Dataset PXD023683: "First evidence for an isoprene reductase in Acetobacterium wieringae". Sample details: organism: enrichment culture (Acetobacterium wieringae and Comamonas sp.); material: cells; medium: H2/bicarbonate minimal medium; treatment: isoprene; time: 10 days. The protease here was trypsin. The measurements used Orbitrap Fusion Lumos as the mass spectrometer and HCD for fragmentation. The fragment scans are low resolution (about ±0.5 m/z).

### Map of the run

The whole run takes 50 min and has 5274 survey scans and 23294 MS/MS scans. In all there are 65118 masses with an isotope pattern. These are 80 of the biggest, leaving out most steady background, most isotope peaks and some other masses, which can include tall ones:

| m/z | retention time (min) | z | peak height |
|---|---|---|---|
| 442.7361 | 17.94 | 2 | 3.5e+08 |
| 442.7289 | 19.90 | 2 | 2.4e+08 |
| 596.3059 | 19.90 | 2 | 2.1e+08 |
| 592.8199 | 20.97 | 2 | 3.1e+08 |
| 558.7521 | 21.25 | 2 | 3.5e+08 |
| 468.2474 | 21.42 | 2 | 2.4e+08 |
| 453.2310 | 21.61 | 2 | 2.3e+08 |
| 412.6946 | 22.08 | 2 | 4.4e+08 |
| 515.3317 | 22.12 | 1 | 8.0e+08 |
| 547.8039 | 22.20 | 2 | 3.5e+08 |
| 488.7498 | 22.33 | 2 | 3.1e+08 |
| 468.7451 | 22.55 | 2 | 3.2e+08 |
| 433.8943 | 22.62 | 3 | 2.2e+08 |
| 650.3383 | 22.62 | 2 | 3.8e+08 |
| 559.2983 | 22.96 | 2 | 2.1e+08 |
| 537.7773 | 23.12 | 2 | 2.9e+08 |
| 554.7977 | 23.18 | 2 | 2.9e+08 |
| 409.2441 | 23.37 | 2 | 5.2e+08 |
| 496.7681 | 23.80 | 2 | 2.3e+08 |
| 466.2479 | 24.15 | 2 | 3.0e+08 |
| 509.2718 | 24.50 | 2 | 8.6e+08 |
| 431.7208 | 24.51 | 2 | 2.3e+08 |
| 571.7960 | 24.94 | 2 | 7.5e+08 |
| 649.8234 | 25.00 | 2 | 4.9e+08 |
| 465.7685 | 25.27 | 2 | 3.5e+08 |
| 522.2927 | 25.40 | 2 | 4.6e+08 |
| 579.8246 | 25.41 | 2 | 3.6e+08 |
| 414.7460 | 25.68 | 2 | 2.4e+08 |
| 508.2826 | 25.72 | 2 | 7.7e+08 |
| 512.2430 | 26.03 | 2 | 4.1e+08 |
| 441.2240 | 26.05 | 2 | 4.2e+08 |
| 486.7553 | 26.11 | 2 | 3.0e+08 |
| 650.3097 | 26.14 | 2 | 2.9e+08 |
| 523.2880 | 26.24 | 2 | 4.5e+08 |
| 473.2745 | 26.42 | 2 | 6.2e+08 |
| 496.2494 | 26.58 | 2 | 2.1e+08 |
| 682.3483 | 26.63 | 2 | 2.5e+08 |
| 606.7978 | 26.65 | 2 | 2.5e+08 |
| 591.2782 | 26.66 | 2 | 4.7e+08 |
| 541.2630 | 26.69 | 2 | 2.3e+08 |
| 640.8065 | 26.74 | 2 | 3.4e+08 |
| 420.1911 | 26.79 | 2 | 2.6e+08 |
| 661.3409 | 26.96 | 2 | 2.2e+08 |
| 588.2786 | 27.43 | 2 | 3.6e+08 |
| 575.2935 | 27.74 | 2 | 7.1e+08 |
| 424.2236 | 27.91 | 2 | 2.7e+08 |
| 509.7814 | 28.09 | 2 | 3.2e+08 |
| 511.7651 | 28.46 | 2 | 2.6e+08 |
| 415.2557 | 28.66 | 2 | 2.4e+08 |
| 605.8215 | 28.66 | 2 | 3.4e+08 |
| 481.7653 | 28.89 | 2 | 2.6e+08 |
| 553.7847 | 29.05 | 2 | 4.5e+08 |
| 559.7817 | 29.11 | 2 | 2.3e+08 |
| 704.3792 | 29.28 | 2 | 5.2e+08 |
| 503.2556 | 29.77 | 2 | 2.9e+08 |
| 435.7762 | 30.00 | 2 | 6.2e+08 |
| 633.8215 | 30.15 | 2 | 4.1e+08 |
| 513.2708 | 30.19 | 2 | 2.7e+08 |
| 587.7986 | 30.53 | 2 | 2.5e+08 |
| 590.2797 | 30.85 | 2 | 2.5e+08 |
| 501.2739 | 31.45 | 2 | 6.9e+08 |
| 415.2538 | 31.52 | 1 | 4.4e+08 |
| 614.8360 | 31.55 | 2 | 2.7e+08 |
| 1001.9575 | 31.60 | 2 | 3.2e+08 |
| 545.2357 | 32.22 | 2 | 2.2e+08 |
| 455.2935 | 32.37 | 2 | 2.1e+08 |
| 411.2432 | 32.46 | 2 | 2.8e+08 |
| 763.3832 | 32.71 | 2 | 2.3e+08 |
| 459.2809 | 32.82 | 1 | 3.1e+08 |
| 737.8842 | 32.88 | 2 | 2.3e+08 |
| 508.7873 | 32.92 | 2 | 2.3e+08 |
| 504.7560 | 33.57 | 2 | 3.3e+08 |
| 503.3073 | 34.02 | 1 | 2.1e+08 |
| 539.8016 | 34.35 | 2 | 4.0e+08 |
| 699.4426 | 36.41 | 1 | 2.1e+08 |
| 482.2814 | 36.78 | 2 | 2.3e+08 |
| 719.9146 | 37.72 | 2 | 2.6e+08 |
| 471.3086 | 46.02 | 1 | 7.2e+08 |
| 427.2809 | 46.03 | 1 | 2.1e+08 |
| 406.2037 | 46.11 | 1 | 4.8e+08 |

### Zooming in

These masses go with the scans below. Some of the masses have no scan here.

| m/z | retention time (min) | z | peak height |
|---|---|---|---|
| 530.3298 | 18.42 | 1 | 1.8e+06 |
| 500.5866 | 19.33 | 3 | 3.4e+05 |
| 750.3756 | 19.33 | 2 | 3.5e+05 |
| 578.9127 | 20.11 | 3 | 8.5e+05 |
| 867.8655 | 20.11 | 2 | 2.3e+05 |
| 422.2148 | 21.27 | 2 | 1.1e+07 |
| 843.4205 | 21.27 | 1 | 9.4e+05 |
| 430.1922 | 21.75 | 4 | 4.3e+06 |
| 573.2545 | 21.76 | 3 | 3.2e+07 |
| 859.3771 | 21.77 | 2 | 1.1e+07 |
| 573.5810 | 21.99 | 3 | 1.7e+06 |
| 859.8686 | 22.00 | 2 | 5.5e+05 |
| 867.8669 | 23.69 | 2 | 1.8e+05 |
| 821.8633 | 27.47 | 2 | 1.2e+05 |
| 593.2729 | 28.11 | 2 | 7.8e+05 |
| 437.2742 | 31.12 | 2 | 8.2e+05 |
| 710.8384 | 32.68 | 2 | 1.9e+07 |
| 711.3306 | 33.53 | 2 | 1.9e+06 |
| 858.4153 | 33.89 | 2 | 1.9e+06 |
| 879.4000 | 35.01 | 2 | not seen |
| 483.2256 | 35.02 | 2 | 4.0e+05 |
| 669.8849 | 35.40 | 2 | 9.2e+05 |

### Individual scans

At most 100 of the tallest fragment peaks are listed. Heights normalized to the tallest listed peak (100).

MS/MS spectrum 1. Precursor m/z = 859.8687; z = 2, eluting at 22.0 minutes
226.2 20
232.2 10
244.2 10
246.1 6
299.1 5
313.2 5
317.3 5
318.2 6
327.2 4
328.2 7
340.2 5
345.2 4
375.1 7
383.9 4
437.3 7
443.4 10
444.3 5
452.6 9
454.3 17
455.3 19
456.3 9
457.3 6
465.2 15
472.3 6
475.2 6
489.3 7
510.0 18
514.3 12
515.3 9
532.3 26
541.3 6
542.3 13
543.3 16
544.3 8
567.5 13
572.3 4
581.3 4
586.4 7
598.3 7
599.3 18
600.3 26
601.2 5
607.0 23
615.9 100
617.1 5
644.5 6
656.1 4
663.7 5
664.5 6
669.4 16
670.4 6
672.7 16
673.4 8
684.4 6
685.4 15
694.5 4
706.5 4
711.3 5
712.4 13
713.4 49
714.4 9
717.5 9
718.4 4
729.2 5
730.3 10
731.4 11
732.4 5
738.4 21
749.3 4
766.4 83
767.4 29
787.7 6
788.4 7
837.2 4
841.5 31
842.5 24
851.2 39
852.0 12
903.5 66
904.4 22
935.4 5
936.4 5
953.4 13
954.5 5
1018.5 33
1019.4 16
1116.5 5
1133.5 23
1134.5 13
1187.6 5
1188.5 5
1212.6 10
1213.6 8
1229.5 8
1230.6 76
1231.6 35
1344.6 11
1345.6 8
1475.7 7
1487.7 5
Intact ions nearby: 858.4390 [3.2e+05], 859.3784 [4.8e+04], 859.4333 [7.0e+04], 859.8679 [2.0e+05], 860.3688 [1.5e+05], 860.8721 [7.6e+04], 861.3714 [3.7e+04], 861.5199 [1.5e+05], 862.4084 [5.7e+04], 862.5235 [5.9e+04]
Call: GSVMNPN(+0.98)DHPHGGGEGR
Estimated confidence: 95%
Peak identities: {"y(12)^2": 615.9, "y(8)": 766.4, "y(12)": 1230.6, "y(9)": 903.5, "p-18^2": 851.2, "y(12) M+1": 1231.6, "y(10)": 1018.5, "y(8) M+1": 767.4, "y(6)": 532.3, "y(11)": 1133.5, "y(12)-18^2": 607.0, "y(9) M+1": 904.4, "y(14)^2": 738.4, "b(3)-18": 226.2, "y(10)^2": 510.0, "y(7)": 669.4, "y(10) M+1": 1019.4, "b(9)": 953.4, "y(11)^2": 567.5, "y(11) M+1": 1134.5, "y(6)-18": 514.3, "y(13)": 1344.6, "b(3)": 244.2, "y(9)-18^2": 443.4, "y(2)": 232.2, "y(12)-18": 1212.6, "y(9)^2": 452.6, "y(13) M+1": 1345.6, "a(7)": 673.4, "b(4)": 375.1, "b(5)": 489.3, "y(14)": 1475.7, "b(6)": 586.4, "b(7)-17": 684.4, "b(5)-17": 472.3, "y(5)": 475.2, "y(7) M+1": 670.4, "b(9) M+1": 954.5, "y(11)-17": 1116.5, "b(11)": 1187.6, "b(15)": 1487.7, "b(9)-17": 936.4, "b(9)-18": 935.4, "y(8)^2": 383.9, "y(8)-17": 749.3}

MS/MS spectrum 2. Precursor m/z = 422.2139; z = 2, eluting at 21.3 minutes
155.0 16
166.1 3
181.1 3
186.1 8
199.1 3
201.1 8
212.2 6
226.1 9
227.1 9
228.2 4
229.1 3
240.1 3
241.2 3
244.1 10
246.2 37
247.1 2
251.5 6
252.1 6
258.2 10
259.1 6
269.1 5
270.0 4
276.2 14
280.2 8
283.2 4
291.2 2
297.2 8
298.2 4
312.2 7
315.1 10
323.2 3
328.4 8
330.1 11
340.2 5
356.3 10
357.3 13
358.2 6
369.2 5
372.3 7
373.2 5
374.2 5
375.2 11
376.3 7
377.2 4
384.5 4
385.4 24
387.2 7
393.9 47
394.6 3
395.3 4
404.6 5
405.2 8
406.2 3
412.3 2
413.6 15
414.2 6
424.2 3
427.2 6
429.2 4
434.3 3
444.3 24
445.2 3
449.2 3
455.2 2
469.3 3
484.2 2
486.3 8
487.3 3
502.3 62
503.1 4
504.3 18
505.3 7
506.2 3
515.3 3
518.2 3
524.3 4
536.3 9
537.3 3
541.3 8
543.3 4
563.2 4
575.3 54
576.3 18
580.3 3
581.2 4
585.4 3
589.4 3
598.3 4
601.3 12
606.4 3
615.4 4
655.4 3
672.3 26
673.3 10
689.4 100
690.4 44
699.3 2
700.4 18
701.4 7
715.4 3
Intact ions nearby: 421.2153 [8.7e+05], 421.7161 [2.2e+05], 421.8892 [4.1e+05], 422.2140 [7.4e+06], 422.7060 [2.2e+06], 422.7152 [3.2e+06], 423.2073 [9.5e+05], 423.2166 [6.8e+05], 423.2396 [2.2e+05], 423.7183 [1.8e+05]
Call: GPNAEEVK
Estimated confidence: 90%
Peak identities: {"y(6)": 689.4, "y(5)": 575.3, "y(7)^2": 393.9, "y(6) M+1": 690.4, "y(2)": 246.2, "y(6)-17": 672.3, "y(5) M+1": 576.3, "y(4)": 504.3, "b(2)": 155.0, "y(3)-18": 357.3, "y(3)": 375.2, "y(6)-17 M+1": 673.3, "y(4)-18": 486.3, "y(4) M+1": 505.3, "b(3)-17": 252.1, "b(3)": 269.1, "b(4)": 340.2, "b(6)-17": 581.2, "b(6)": 598.3, "b(5)": 469.3, "a(3)": 241.2}

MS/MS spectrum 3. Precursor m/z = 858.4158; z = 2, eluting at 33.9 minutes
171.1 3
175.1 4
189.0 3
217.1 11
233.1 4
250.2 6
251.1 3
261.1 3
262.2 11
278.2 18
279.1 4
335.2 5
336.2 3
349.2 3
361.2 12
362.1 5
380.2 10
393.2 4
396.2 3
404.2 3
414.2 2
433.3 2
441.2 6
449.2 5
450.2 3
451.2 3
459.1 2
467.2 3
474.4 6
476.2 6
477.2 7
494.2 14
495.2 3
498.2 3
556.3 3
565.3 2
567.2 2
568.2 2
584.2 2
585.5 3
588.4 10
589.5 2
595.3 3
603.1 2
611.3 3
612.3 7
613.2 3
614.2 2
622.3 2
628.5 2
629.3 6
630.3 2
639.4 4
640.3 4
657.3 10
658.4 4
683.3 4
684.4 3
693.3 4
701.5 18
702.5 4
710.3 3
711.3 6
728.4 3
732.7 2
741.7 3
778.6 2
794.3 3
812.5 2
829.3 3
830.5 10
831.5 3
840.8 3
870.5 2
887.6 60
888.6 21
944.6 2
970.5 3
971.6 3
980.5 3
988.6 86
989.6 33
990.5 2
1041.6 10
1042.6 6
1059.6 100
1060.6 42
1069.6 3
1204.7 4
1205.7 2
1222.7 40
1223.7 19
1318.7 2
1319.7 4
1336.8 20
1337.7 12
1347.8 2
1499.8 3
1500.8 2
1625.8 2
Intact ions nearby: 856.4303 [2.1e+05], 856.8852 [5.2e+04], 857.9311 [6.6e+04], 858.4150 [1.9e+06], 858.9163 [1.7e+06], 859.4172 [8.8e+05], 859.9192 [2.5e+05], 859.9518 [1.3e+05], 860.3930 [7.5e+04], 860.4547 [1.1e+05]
Call: TDYNYATGELNIVSR
Estimated confidence: 99%
Peak identities: {"y(10)": 1059.6, "y(9)": 988.6, "y(8)": 887.6, "y(10) M+1": 1060.6, "y(11)": 1222.7, "y(9) M+1": 989.6, "y(8) M+1": 888.6, "y(12)": 1336.8, "y(11) M+1": 1223.7, "y(6)": 701.5, "b(4)": 494.2, "y(12) M+1": 1337.7, "y(3)": 361.2, "y(2)": 262.2, "b(2)": 217.1, "y(7)": 830.5, "b(5)": 657.3, "b(3)": 380.2, "y(10)-18": 1041.6, "y(5)": 588.4, "b(4)-17": 477.2, "b(4)-18": 476.2, "a(5)": 629.3, "y(4)": 474.4, "b(6)-17": 711.3, "b(5) M+1": 658.4, "y(1)": 175.1, "y(11)-18": 1204.7, "b(5)-18": 639.4, "y(6) M+1": 702.5, "y(12)-17": 1319.7, "b(4) M+1": 495.2, "b(6)": 728.4, "y(9)-17": 971.6, "y(13)": 1499.8, "y(9)-18": 970.5, "b(6)-18": 710.3, "y(7) M+1": 831.5, "y(8)-17": 870.5, "y(12)-18": 1318.7, "y(5) M+1": 589.5, "y(13) M+1": 1500.8}

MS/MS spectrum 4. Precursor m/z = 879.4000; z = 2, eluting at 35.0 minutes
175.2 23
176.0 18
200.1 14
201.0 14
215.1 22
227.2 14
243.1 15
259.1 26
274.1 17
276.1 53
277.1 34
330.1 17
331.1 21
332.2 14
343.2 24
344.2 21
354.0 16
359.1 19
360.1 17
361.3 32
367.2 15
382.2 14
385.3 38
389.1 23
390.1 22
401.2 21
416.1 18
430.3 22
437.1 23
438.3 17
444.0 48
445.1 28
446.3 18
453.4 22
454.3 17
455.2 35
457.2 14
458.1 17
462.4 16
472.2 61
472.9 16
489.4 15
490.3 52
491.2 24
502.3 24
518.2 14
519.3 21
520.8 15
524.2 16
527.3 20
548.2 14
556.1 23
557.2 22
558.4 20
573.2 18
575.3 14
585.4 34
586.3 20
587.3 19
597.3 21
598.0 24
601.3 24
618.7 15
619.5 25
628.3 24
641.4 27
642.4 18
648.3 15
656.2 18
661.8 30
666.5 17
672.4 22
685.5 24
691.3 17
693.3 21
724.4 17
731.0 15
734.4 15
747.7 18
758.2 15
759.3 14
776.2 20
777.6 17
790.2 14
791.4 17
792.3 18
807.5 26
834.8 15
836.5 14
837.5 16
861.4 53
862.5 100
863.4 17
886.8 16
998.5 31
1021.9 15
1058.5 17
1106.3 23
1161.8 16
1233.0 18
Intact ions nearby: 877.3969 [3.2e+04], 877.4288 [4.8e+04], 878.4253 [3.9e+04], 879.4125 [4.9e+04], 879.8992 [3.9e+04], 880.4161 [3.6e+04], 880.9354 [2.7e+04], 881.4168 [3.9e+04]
Call: none found

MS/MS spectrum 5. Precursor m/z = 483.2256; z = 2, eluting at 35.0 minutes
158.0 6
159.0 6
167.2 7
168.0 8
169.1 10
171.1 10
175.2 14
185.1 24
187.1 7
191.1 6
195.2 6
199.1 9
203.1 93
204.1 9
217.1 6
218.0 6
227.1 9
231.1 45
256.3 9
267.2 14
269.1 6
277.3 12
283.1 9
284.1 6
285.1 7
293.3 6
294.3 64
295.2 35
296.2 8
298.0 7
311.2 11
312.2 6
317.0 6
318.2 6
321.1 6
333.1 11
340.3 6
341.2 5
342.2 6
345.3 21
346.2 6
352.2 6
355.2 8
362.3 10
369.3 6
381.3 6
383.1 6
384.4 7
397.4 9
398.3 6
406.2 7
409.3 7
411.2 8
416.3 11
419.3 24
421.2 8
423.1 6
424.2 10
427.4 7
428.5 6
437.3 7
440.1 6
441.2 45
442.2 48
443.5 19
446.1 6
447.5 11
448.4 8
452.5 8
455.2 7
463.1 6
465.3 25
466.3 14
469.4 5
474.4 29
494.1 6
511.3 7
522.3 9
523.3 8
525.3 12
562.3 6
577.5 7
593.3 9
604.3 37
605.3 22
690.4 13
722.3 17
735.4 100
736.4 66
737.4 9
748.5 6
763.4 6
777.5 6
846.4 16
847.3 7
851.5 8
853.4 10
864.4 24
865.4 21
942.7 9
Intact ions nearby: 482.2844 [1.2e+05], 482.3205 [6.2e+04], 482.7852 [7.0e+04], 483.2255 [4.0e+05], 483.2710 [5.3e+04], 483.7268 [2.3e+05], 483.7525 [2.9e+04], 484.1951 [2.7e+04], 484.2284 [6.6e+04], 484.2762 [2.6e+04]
Call: TEMYFFK
Estimated confidence: 98%
Peak identities: {"y(5)": 735.4, "a(2)": 203.1, "y(2)": 294.3, "b(2)": 231.1, "y(3)": 441.2, "y(4)": 604.3, "p-18^2": 474.4, "y(6)": 864.4, "y(6)-18": 846.4, "b(4)": 525.3, "b(3)": 362.3, "y(6)-18 M+1": 847.3}

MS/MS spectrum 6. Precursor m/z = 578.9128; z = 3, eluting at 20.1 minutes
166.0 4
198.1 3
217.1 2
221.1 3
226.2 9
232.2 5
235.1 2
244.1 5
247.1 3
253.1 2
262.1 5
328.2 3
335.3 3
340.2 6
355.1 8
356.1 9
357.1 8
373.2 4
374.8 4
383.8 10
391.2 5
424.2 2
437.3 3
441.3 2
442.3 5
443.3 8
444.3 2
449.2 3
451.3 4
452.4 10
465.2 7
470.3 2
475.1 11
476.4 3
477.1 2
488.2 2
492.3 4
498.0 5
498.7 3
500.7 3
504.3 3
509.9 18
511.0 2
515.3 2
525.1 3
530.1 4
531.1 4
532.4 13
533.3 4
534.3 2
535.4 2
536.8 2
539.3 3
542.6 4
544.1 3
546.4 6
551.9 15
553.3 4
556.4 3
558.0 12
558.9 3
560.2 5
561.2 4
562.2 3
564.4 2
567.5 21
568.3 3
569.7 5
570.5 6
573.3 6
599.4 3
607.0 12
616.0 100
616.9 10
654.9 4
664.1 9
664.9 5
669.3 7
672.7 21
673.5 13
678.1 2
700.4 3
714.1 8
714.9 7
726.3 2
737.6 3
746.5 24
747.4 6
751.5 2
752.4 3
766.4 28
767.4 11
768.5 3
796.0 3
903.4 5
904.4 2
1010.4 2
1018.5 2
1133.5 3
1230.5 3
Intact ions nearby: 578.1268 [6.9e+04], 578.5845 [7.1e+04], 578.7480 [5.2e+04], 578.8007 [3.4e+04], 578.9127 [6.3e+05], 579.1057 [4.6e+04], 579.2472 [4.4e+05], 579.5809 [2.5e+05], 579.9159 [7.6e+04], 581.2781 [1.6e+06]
Relative to scan 1, this peptide measures about 15.99 Da heavier. Shared peaks include that scan's y(9), y(9)^2, y(10), y(10)^2, y(11), y(11)^2, y(12) and y(12)^2. Moved by the same mass, divided by the ion's charge: scan 1's b(4) to 391.2, y(14)^2 to 746.5.
Call: GSVM(+15.99)NPN(+0.98)DHPHGGGEGR
Estimated confidence: 98%
Peak identities: {"y(12)^2": 616.0, "y(8)": 766.4, "y(14)^2": 746.5, "y(11)^2": 567.5, "y(13)^2": 672.7, "y(10)^2": 509.9, "y(6)": 532.4, "y(12)-18^2": 607.0, "y(5)": 475.1, "y(8) M+1": 767.4, "y(8)^2": 383.8, "y(9)^2": 452.4, "y(13)-18^2": 664.1, "b(3)-18": 226.2, "y(7)": 669.3, "b(3)": 244.1, "y(2)": 232.2, "y(9)": 903.4, "b(4)": 391.2, "y(6) M+1": 533.3, "y(11)": 1133.5, "y(12)": 1230.5, "y(10)": 1018.5, "y(9) M+1": 904.4}

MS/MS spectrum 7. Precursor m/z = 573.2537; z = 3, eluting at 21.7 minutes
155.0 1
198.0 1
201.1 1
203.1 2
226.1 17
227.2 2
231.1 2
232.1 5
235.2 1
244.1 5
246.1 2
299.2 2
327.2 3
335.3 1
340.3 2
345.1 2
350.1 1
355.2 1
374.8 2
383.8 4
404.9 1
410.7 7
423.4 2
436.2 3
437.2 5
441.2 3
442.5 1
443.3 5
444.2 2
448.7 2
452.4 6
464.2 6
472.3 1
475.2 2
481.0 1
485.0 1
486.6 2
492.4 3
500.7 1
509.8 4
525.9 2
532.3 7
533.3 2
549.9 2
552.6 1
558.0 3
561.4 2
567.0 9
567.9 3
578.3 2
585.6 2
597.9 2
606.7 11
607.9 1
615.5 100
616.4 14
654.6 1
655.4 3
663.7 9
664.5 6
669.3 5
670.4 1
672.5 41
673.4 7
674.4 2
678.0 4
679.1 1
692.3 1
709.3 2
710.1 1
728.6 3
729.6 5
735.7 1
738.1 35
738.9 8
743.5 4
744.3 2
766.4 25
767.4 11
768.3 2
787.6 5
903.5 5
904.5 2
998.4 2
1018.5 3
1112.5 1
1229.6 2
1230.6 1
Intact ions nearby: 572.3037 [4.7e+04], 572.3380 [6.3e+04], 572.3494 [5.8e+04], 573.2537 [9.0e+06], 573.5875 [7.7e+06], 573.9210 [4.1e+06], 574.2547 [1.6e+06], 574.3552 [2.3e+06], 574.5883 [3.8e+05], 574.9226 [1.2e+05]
Compared with scan 1, the neutral mass is about 0.98 Da lighter. Recurring here: scan 1's y(8), y(8)^2, y(9), y(9)^2, y(10), y(10)^2, y(12)^2 and y(14)^2.
Call: GSVMNPNDHPHGGGEGR
Estimated confidence: 99%
Peak identities: {"y(12)^2": 615.5, "y(13)^2": 672.5, "y(14)^2": 738.1, "y(8)": 766.4, "b(3)-18": 226.1, "y(8) M+1": 767.4, "y(12)-18^2 or y(12)-17^2": 606.7, "y(11)^2": 567.0, "y(13)-18^2 or y(13)-17^2": 663.7, "y(6)": 532.3, "y(9)^2": 452.4, "y(9)": 903.5, "b(3)": 244.1, "y(7)": 669.3, "y(2)": 232.1, "y(15)^2": 787.6, "y(8)^2": 383.8, "y(10)^2": 509.8, "y(10)": 1018.5, "y(12)": 1229.6, "y(9) M+1": 904.5, "y(6) M+1": 533.3, "y(7) M+1": 670.4, "y(12) M+1": 1230.6}

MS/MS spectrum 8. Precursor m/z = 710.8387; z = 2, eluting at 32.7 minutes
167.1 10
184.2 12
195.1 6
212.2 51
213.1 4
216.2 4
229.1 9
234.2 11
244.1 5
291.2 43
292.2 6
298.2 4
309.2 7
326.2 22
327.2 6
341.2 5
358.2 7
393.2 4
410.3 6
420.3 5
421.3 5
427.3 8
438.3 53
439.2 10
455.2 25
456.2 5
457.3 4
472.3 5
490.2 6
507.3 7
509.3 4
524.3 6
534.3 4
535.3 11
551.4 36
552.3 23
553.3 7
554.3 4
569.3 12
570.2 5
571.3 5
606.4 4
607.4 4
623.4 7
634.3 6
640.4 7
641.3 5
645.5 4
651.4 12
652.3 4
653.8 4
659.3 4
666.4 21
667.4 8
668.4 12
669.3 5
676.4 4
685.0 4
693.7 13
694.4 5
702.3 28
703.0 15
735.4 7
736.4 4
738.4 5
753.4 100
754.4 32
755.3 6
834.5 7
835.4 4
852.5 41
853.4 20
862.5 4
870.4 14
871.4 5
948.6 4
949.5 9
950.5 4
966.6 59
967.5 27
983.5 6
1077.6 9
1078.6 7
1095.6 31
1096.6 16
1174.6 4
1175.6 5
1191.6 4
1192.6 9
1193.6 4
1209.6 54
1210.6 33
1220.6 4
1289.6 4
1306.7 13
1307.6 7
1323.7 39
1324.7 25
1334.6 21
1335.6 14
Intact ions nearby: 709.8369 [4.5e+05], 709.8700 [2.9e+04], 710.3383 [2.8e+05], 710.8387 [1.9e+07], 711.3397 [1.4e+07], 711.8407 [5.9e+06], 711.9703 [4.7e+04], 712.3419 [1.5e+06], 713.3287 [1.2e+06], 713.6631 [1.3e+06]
Call: PNNENVSDLFGSK
Estimated confidence: 99%
Peak identities: {"y(7)": 753.4, "y(9)": 966.6, "y(11)": 1209.6, "y(4)": 438.3, "b(2)": 212.2, "y(3)": 291.2, "y(8)": 852.5, "y(12)": 1323.7, "y(5)": 551.4, "y(11) M+1": 1210.6, "y(7) M+1": 754.4, "y(10)": 1095.6, "y(9) M+1": 967.5, "y(12) M+1": 1324.7, "b(4)": 455.2, "b(3)": 326.2, "y(6)": 666.4, "y(10) M+1": 1096.6, "b(8)": 870.4, "y(12)-17": 1306.7, "a(2)": 184.2, "b(6)-17": 651.4, "b(5)": 569.3, "b(6)": 668.4, "y(2)": 234.2, "y(4) M+1": 439.2, "y(10)-18": 1077.6, "y(9)-17": 949.5, "y(11)-17": 1192.6, "y(6) M+1": 667.4, "a(4)": 427.3, "b(3)-17": 309.2, "y(7)-18": 735.4, "a(6)": 640.4, "y(12)-17 M+1": 1307.6, "y(8)-18": 834.5, "b(2)-17": 195.1, "b(9)": 983.5, "b(5) M+1": 570.2, "y(4)-18": 420.3, "b(7)-17": 738.4, "b(6) M+1": 669.3, "b(4) M+1": 456.2, "b(8) M+1": 871.4, "y(11)-18": 1191.6, "y(11)-17 M+1": 1193.6, "y(5)-17": 534.3, "y(9)-18": 948.6, "b(6)-17 M+1": 652.3, "a(3)": 298.2, "y(2)-18": 216.2, "y(9)-17 M+1": 950.5}

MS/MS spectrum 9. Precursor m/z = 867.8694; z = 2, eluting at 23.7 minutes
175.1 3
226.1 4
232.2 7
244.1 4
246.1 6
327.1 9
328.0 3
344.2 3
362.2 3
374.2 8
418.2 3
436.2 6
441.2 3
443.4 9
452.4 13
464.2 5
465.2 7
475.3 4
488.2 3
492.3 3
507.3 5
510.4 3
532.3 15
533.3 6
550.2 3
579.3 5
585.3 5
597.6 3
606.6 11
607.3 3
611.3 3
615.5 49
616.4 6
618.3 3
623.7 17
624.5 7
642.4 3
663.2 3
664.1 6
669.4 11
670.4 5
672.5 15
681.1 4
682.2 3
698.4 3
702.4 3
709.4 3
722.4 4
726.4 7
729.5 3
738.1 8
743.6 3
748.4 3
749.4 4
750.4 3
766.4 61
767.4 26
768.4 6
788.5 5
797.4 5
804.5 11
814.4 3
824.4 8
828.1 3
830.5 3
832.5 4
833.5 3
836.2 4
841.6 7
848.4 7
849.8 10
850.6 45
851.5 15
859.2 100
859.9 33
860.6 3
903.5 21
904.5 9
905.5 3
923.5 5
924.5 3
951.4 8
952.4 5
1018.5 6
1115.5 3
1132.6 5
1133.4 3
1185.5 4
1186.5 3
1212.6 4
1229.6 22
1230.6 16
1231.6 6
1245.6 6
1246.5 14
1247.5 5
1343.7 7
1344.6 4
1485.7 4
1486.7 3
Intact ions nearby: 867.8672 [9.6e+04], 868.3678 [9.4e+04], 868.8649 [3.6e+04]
The same neutral mass as scan 6, at another charge, but 4 min later. A modification may sit on another residue here, which would move the fragments between the two sites. Shared peaks include scan 6's y(5), y(6), y(7), y(8), y(9), y(9)^2, y(10) and y(12)^2.
Call: GSVM(+15.99)N(+0.98)PNDHPHGGGEGR
Estimated confidence: 75%
Next best: GSVM(+15.99)NPN(+0.98)DHPHGGGEGR, probability 15%; GSVM(+15.99)NPNDHPHGGGEGR with an M+1 precursor, probability 5%
Peak identities (top candidate): {"p-18^2": 859.2, "y(8)": 766.4, "y(12)^2": 615.5, "y(8) M+1": 767.4, "y(12)": 1229.6, "y(9)": 903.5, "y(12) M+1": 1230.6, "y(6)": 532.3, "y(9)^2": 452.4, "y(12)-18^2": 606.6, "a(8)": 804.5, "y(7)": 669.4, "y(9)-18^2": 443.4, "y(9) M+1": 904.5, "b(4)-17": 374.2, "b(9)-18": 951.4, "y(2)": 232.2, "y(6) M+1": 533.3, "y(10)": 1018.5, "y(7) M+1": 670.4, "b(6)-18": 585.3, "y(11)": 1132.6, "b(11)-18": 1185.5, "b(3)-18": 226.1, "b(8)": 832.5, "b(3)": 244.1, "y(5)": 475.3, "y(12)-17": 1212.6, "b(15)-18": 1485.7, "y(8)-17": 749.4, "y(1)": 175.1, "y(11) M+1": 1133.4, "b(5)-18": 488.2, "b(8)-18": 814.4, "b(8) M+1": 833.5, "y(4)": 418.2, "y(11)-17": 1115.5, "y(3)-17": 344.2, "y(8)-18": 748.4}

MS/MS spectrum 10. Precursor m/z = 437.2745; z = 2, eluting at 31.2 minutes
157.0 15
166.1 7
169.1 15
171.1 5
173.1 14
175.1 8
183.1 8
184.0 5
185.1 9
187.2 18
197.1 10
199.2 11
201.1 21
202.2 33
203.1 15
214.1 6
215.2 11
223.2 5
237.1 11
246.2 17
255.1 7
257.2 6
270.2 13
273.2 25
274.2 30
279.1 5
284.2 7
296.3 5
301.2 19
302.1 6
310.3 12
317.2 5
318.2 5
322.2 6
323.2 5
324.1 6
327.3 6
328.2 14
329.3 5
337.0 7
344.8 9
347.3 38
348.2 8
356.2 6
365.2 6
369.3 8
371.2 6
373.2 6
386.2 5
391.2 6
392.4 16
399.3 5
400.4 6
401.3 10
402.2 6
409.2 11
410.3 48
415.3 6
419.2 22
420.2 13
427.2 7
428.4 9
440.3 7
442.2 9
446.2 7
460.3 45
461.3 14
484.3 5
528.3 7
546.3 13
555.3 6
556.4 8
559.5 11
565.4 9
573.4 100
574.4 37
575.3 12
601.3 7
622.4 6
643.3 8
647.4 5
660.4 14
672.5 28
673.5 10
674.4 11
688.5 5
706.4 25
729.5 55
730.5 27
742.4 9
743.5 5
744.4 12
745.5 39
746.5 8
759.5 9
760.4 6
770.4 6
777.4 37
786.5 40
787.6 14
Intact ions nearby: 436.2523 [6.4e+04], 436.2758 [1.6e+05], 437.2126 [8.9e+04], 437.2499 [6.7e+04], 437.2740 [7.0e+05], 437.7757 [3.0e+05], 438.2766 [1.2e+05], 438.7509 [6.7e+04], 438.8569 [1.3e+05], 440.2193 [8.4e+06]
Call: SGGVLLTVK
Estimated confidence: 95%
Peak identities: {"y(5)": 573.4, "y(7)": 729.5, "y(4)": 460.3, "y(8)": 786.5, "y(3)": 347.3, "y(5) M+1": 574.4, "b(3)": 202.2, "y(6)": 672.5, "y(7) M+1": 730.5, "b(4)": 301.2, "y(2)": 246.2, "y(4) M+1": 461.3, "y(8) M+1": 787.6, "y(6) M+1": 673.5, "p-18^2": 428.4, "y(5)-17": 556.4, "a(5)": 386.2}

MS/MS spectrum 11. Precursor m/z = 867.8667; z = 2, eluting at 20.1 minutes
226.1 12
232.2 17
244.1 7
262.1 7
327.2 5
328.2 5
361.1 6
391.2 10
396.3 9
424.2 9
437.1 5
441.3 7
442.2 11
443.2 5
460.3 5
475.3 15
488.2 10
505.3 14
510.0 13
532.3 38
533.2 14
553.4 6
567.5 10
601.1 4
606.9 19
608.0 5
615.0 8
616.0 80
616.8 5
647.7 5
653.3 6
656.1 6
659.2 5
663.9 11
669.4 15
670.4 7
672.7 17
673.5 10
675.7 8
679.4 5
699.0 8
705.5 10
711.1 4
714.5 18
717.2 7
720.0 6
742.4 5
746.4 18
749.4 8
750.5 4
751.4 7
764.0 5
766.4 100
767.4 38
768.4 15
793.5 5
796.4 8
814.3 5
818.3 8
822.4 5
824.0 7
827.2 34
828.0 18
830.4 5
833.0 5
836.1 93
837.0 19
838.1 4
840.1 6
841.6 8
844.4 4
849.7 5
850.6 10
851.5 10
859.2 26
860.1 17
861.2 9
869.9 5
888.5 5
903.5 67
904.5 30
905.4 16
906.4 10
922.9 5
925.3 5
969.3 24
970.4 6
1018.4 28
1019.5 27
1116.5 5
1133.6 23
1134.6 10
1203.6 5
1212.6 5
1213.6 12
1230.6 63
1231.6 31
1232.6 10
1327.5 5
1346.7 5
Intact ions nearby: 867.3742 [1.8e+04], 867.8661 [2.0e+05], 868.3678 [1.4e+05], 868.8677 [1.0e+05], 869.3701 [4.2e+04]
The same neutral mass as scan 6, in a different charge state and at about the same time. Recurring here: scan 6's y(9), y(10), y(10)^2, y(11), y(11)^2, y(12), y(12)^2 and y(14)^2.
Call: GSVM(+15.99)NPN(+0.98)DHPHGGGEGR
Estimated confidence: 98%
Peak identities: {"y(8)": 766.4, "y(12)^2": 616.0, "y(9)": 903.5, "y(12)": 1230.6, "y(6)": 532.3, "y(8) M+1": 767.4, "y(12) M+1": 1231.6, "y(9) M+1": 904.5, "y(10)": 1018.4, "p-18^2": 859.2, "b(9)": 969.3, "y(11)": 1133.6, "y(14)^2": 746.4, "y(2)": 232.2, "y(7)": 669.4, "y(5)": 475.3, "y(6) M+1": 533.2, "b(5)": 505.3, "y(10)^2": 510.0, "b(3)-18": 226.1, "y(13)-18^2": 663.9, "b(4)": 391.2, "y(11) M+1": 1134.6, "y(11)^2": 567.5, "b(5)-17": 488.2, "b(7)": 717.2, "y(7) M+1": 670.4, "b(3)": 244.1, "y(3)": 361.1, "b(9) M+1": 970.4, "b(11)": 1203.6, "y(12)-18": 1212.6, "y(13)-17": 1327.5, "y(11)-17": 1116.5, "b(8)-18": 814.3}

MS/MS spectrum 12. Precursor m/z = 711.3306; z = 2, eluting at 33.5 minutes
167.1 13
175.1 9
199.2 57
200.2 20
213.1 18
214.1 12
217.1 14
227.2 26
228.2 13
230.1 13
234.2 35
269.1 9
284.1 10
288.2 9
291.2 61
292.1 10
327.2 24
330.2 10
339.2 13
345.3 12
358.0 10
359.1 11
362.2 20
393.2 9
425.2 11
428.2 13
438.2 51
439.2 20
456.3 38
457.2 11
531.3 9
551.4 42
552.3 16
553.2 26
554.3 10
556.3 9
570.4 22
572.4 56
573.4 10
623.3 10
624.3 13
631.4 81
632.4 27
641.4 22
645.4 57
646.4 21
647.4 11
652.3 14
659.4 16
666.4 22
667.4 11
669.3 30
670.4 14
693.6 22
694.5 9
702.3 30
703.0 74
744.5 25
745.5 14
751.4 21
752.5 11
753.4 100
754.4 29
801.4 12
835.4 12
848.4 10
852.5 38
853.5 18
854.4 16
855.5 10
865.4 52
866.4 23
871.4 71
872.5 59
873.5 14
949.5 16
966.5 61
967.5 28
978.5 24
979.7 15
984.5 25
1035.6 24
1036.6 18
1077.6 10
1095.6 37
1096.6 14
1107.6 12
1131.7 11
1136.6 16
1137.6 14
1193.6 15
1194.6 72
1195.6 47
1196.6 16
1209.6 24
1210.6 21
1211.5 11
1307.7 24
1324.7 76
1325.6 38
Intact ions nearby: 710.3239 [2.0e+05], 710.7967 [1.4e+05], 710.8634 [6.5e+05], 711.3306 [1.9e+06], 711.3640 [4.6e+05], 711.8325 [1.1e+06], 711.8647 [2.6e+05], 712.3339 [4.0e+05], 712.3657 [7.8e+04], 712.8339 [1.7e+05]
Relative to scan 8, the neutral mass is about 0.98 Da heavier. Recurring here: that scan's y(4), y(5), y(6), y(7), y(8), y(9), y(10) and y(11).
Call: PN(+0.98)NENVSDLFGSK
Estimated confidence: 98%
Peak identities: {"y(7)": 753.4, "y(12)": 1324.7, "b(8)": 871.4, "y(9)": 966.5, "y(3)": 291.2, "y(4)": 438.2, "y(5)": 551.4, "y(12) M+1": 1325.6, "y(8)": 852.5, "b(4)": 456.3, "y(10)": 1095.6, "y(2)": 234.2, "b(6)": 669.3, "p-18^2": 702.3, "y(7) M+1": 754.4, "y(9) M+1": 967.5, "b(5)-17": 553.2, "b(9)": 984.5, "y(11)": 1209.6, "b(3)": 327.2, "y(6)": 666.4, "b(5)": 570.4, "y(11) M+1": 1210.6, "y(8) M+1": 853.5, "b(2)": 213.1, "y(9)-17": 949.5, "b(6)-17": 652.3, "y(10) M+1": 1096.6, "b(6) M+1": 670.4, "a(4)": 428.2, "b(4) M+1": 457.2, "b(10)": 1131.7, "y(6) M+1": 667.4, "b(5)-17 M+1": 554.3, "y(10)-18": 1077.6}

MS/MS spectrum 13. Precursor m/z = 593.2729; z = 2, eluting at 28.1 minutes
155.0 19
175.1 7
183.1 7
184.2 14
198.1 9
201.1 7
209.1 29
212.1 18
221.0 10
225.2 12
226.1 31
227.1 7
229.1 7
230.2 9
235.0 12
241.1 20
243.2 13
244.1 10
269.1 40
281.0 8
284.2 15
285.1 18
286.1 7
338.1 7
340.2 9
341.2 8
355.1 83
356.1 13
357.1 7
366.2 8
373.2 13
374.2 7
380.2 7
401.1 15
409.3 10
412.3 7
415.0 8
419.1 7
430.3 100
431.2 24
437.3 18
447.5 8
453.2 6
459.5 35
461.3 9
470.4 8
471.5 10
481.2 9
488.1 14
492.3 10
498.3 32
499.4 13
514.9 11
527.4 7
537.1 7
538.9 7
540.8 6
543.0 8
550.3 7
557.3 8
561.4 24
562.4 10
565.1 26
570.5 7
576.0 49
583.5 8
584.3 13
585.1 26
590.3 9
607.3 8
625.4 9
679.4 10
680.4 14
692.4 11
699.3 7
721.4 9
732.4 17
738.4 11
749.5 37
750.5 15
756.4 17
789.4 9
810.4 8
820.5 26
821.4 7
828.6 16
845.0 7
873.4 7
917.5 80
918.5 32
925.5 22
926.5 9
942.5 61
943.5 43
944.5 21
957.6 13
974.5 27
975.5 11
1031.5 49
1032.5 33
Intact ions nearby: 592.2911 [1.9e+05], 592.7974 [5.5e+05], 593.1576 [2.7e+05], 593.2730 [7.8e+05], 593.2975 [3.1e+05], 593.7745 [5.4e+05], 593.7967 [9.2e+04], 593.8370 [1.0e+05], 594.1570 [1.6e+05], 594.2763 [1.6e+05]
Call: GPGGPAGMMPGEK
Estimated confidence: 99%
Peak identities: {"y(4)": 430.3, "y(9)": 917.5, "y(11)": 1031.5, "b(4)": 269.1, "y(7)": 749.5, "y(9)^2": 459.5, "y(11) M+1": 1032.5, "y(9) M+1": 918.5, "y(10)": 974.5, "y(8)": 820.5, "y(12)^2": 565.1, "y(5)": 561.4, "y(4) M+1": 431.2, "a(4)": 241.1, "b(2)": 155.0, "b(6)": 437.3, "b(3)": 212.1, "b(9)": 756.4, "y(7)-17": 732.4, "y(7) M+1": 750.5, "a(3)": 184.2, "p-18^2": 584.3, "b(9)-18": 738.4, "y(6)": 692.4, "y(10) M+1": 975.5, "y(5) M+1": 562.4, "b(8)": 625.4, "b(5)": 366.2, "b(8)-18": 607.3, "y(8) M+1": 821.4, "y(4)-18": 412.3}

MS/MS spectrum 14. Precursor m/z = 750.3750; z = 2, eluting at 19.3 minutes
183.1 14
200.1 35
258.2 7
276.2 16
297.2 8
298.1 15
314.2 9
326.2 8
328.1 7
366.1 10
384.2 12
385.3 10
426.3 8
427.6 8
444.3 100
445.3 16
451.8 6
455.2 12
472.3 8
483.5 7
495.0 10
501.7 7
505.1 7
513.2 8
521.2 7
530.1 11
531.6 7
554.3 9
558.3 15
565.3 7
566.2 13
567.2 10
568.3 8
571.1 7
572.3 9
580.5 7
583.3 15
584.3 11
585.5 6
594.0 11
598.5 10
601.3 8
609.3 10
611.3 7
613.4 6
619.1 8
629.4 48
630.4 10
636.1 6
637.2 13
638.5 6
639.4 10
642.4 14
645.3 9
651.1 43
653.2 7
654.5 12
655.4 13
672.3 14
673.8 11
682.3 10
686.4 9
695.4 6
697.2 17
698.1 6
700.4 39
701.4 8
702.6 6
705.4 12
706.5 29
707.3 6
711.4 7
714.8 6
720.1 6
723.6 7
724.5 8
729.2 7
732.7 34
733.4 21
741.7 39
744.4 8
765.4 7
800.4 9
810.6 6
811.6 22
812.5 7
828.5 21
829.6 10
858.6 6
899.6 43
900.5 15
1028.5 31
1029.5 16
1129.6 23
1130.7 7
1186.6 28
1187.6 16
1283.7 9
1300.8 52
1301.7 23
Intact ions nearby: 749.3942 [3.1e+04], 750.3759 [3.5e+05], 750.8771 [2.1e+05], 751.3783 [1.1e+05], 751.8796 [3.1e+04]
Call: AQNGTEAQAGKPAEK
Estimated confidence: 99%
Peak identities: {"y(4)": 444.3, "y(13)": 1300.8, "y(6)": 629.4, "y(9)": 899.6, "y(13)^2": 651.1, "y(7)": 700.4, "p-18^2": 741.7, "b(2)": 200.1, "y(10)": 1028.5, "y(12)": 1186.6, "y(11)": 1129.6, "y(13) M+1": 1301.7, "y(8)": 828.5, "y(10) M+1": 1029.5, "y(2)": 276.2, "y(4) M+1": 445.3, "y(12) M+1": 1187.6, "b(6)-18": 583.3, "y(9) M+1": 900.5, "b(7)": 672.3, "b(2)-17": 183.1, "b(7)-17": 655.4, "b(5)-17": 455.2, "y(12)^2": 594.0, "y(6) M+1": 630.4, "y(8) M+1": 829.6, "y(5)": 572.3, "b(3)": 314.2, "b(8)": 800.4, "y(4)-18": 426.3, "b(6)": 601.3, "b(3)-17": 297.2, "y(7) M+1": 701.4, "b(5)": 472.3, "y(11) M+1": 1130.7, "y(6)-18": 611.3, "y(2)-18": 258.2, "y(11)^2": 565.3, "y(8)-18": 810.6, "y(14)^2": 714.8}

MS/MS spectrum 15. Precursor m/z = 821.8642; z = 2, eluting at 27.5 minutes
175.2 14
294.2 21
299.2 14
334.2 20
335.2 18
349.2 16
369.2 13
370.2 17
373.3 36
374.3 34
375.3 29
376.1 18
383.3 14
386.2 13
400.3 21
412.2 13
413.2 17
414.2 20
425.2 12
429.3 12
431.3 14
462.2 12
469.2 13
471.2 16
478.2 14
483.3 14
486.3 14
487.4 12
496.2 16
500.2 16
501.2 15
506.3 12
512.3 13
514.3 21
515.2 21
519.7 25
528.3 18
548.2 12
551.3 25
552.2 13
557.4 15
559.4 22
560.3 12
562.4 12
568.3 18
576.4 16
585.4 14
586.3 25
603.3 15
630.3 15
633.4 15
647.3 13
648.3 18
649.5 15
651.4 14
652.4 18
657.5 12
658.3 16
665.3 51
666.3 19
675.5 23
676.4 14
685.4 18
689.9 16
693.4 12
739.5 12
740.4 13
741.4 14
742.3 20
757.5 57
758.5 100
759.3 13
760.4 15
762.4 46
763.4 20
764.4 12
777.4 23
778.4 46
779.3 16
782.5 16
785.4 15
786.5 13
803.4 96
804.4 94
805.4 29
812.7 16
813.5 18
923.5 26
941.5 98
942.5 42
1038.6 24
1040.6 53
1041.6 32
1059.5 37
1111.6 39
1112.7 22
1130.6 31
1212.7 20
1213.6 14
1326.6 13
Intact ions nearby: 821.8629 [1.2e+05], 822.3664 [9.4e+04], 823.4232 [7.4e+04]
Call: N(+0.98)GSGNTAVYINSDSDK
Estimated confidence: 95%
Peak identities: {"y(8)": 941.5, "y(9)": 1040.6, "y(6)": 665.3, "y(7)": 778.4, "y(8) M+1": 942.5, "y(10)": 1111.6, "y(9) M+1": 1041.6, "y(5)": 551.3, "b(7)-17": 586.3, "y(10) M+1": 1112.7, "b(6)-18": 514.3, "y(11)": 1212.7, "b(5)-17": 414.2, "y(6) M+1": 666.3, "y(6)-17": 648.3, "b(5)-18": 413.2, "y(7) M+1": 779.3, "y(3)": 349.2, "b(7)": 603.3, "y(7)-18": 760.4, "b(4)-18": 299.2, "b(7)-18": 585.4, "b(5)": 431.3, "y(11) M+1": 1213.6, "y(6)-18": 647.3, "y(12)": 1326.6}

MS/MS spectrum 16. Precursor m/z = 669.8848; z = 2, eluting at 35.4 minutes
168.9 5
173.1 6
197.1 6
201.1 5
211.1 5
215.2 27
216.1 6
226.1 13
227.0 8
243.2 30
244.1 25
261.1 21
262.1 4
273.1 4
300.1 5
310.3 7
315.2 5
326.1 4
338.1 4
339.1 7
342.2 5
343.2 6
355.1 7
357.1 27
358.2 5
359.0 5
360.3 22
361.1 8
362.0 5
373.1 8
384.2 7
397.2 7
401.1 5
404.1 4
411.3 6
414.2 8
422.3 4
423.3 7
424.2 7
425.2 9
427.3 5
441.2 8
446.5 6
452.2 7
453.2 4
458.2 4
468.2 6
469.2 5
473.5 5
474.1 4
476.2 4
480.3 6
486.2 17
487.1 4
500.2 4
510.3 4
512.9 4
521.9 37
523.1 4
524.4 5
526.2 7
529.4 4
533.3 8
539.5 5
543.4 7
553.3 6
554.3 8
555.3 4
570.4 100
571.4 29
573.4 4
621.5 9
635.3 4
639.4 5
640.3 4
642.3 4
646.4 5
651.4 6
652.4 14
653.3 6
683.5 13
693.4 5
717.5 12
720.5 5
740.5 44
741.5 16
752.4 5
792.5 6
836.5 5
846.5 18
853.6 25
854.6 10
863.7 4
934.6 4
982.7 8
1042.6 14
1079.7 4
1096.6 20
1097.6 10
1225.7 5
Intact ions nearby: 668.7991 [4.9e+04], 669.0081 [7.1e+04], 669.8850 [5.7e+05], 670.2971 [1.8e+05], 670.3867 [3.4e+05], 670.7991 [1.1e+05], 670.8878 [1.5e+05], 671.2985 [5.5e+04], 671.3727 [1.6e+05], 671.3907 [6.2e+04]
Call: IENELGIPIVNK
Estimated confidence: 99%
Peak identities: {"y(5)": 570.4, "y(7)": 740.5, "b(2)": 243.2, "a(2)": 215.2, "b(3)": 357.1, "y(8)": 853.6, "y(3)": 360.3, "y(2)": 261.1, "y(10)": 1096.6, "b(4)": 486.2, "y(7) M+1": 741.5, "y(6)": 683.5, "y(10) M+1": 1097.6, "y(8) M+1": 854.6, "y(9)": 982.7, "y(5)-17": 553.3, "b(4)-18": 468.2, "y(3)-17": 343.2, "y(11)": 1225.7, "b(7)-17": 752.4, "b(6)-17": 639.4, "y(4)": 473.5, "b(3) M+1": 358.2, "a(4)": 458.2, "b(4) M+1": 487.1, "y(10)-17": 1079.7}

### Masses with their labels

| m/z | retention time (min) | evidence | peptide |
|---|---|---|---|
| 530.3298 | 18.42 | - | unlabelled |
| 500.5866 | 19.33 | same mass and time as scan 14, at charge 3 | AQNGTEAQAGKPAEK |
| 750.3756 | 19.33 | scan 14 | AQNGTEAQAGKPAEK |
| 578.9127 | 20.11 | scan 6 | GSVM(+15.99)NPN(+0.98)DHPHGGGEGR |
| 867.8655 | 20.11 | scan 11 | GSVM(+15.99)NPN(+0.98)DHPHGGGEGR |
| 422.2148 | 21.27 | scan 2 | GPNAEEVK |
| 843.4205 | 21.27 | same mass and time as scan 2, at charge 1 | GPNAEEVK |
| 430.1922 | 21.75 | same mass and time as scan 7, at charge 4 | GSVMNPNDHPHGGGEGR |
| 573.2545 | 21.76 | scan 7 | GSVMNPNDHPHGGGEGR |
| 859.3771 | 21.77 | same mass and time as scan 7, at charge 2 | GSVMNPNDHPHGGGEGR |
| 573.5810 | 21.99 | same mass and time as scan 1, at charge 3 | GSVMNPN(+0.98)DHPHGGGEGR |
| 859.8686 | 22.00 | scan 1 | GSVMNPN(+0.98)DHPHGGGEGR |
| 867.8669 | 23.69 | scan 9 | GSVM(+15.99)N(+0.98)PNDHPHGGGEGR (modification uncertain) |
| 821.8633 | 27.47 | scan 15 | N(+0.98)GSGNTAVYINSDSDK |
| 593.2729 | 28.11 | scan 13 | GPGGPAGMMPGEK |
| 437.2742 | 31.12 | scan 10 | SGGVLLTVK |
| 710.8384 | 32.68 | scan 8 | PNNENVSDLFGSK |
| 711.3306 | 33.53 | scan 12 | PN(+0.98)NENVSDLFGSK |
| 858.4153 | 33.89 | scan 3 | TDYNYATGELNIVSR |
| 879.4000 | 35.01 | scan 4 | unlabelled |
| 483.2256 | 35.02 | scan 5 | TEMYFFK |
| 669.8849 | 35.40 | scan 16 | IENELGIPIVNK |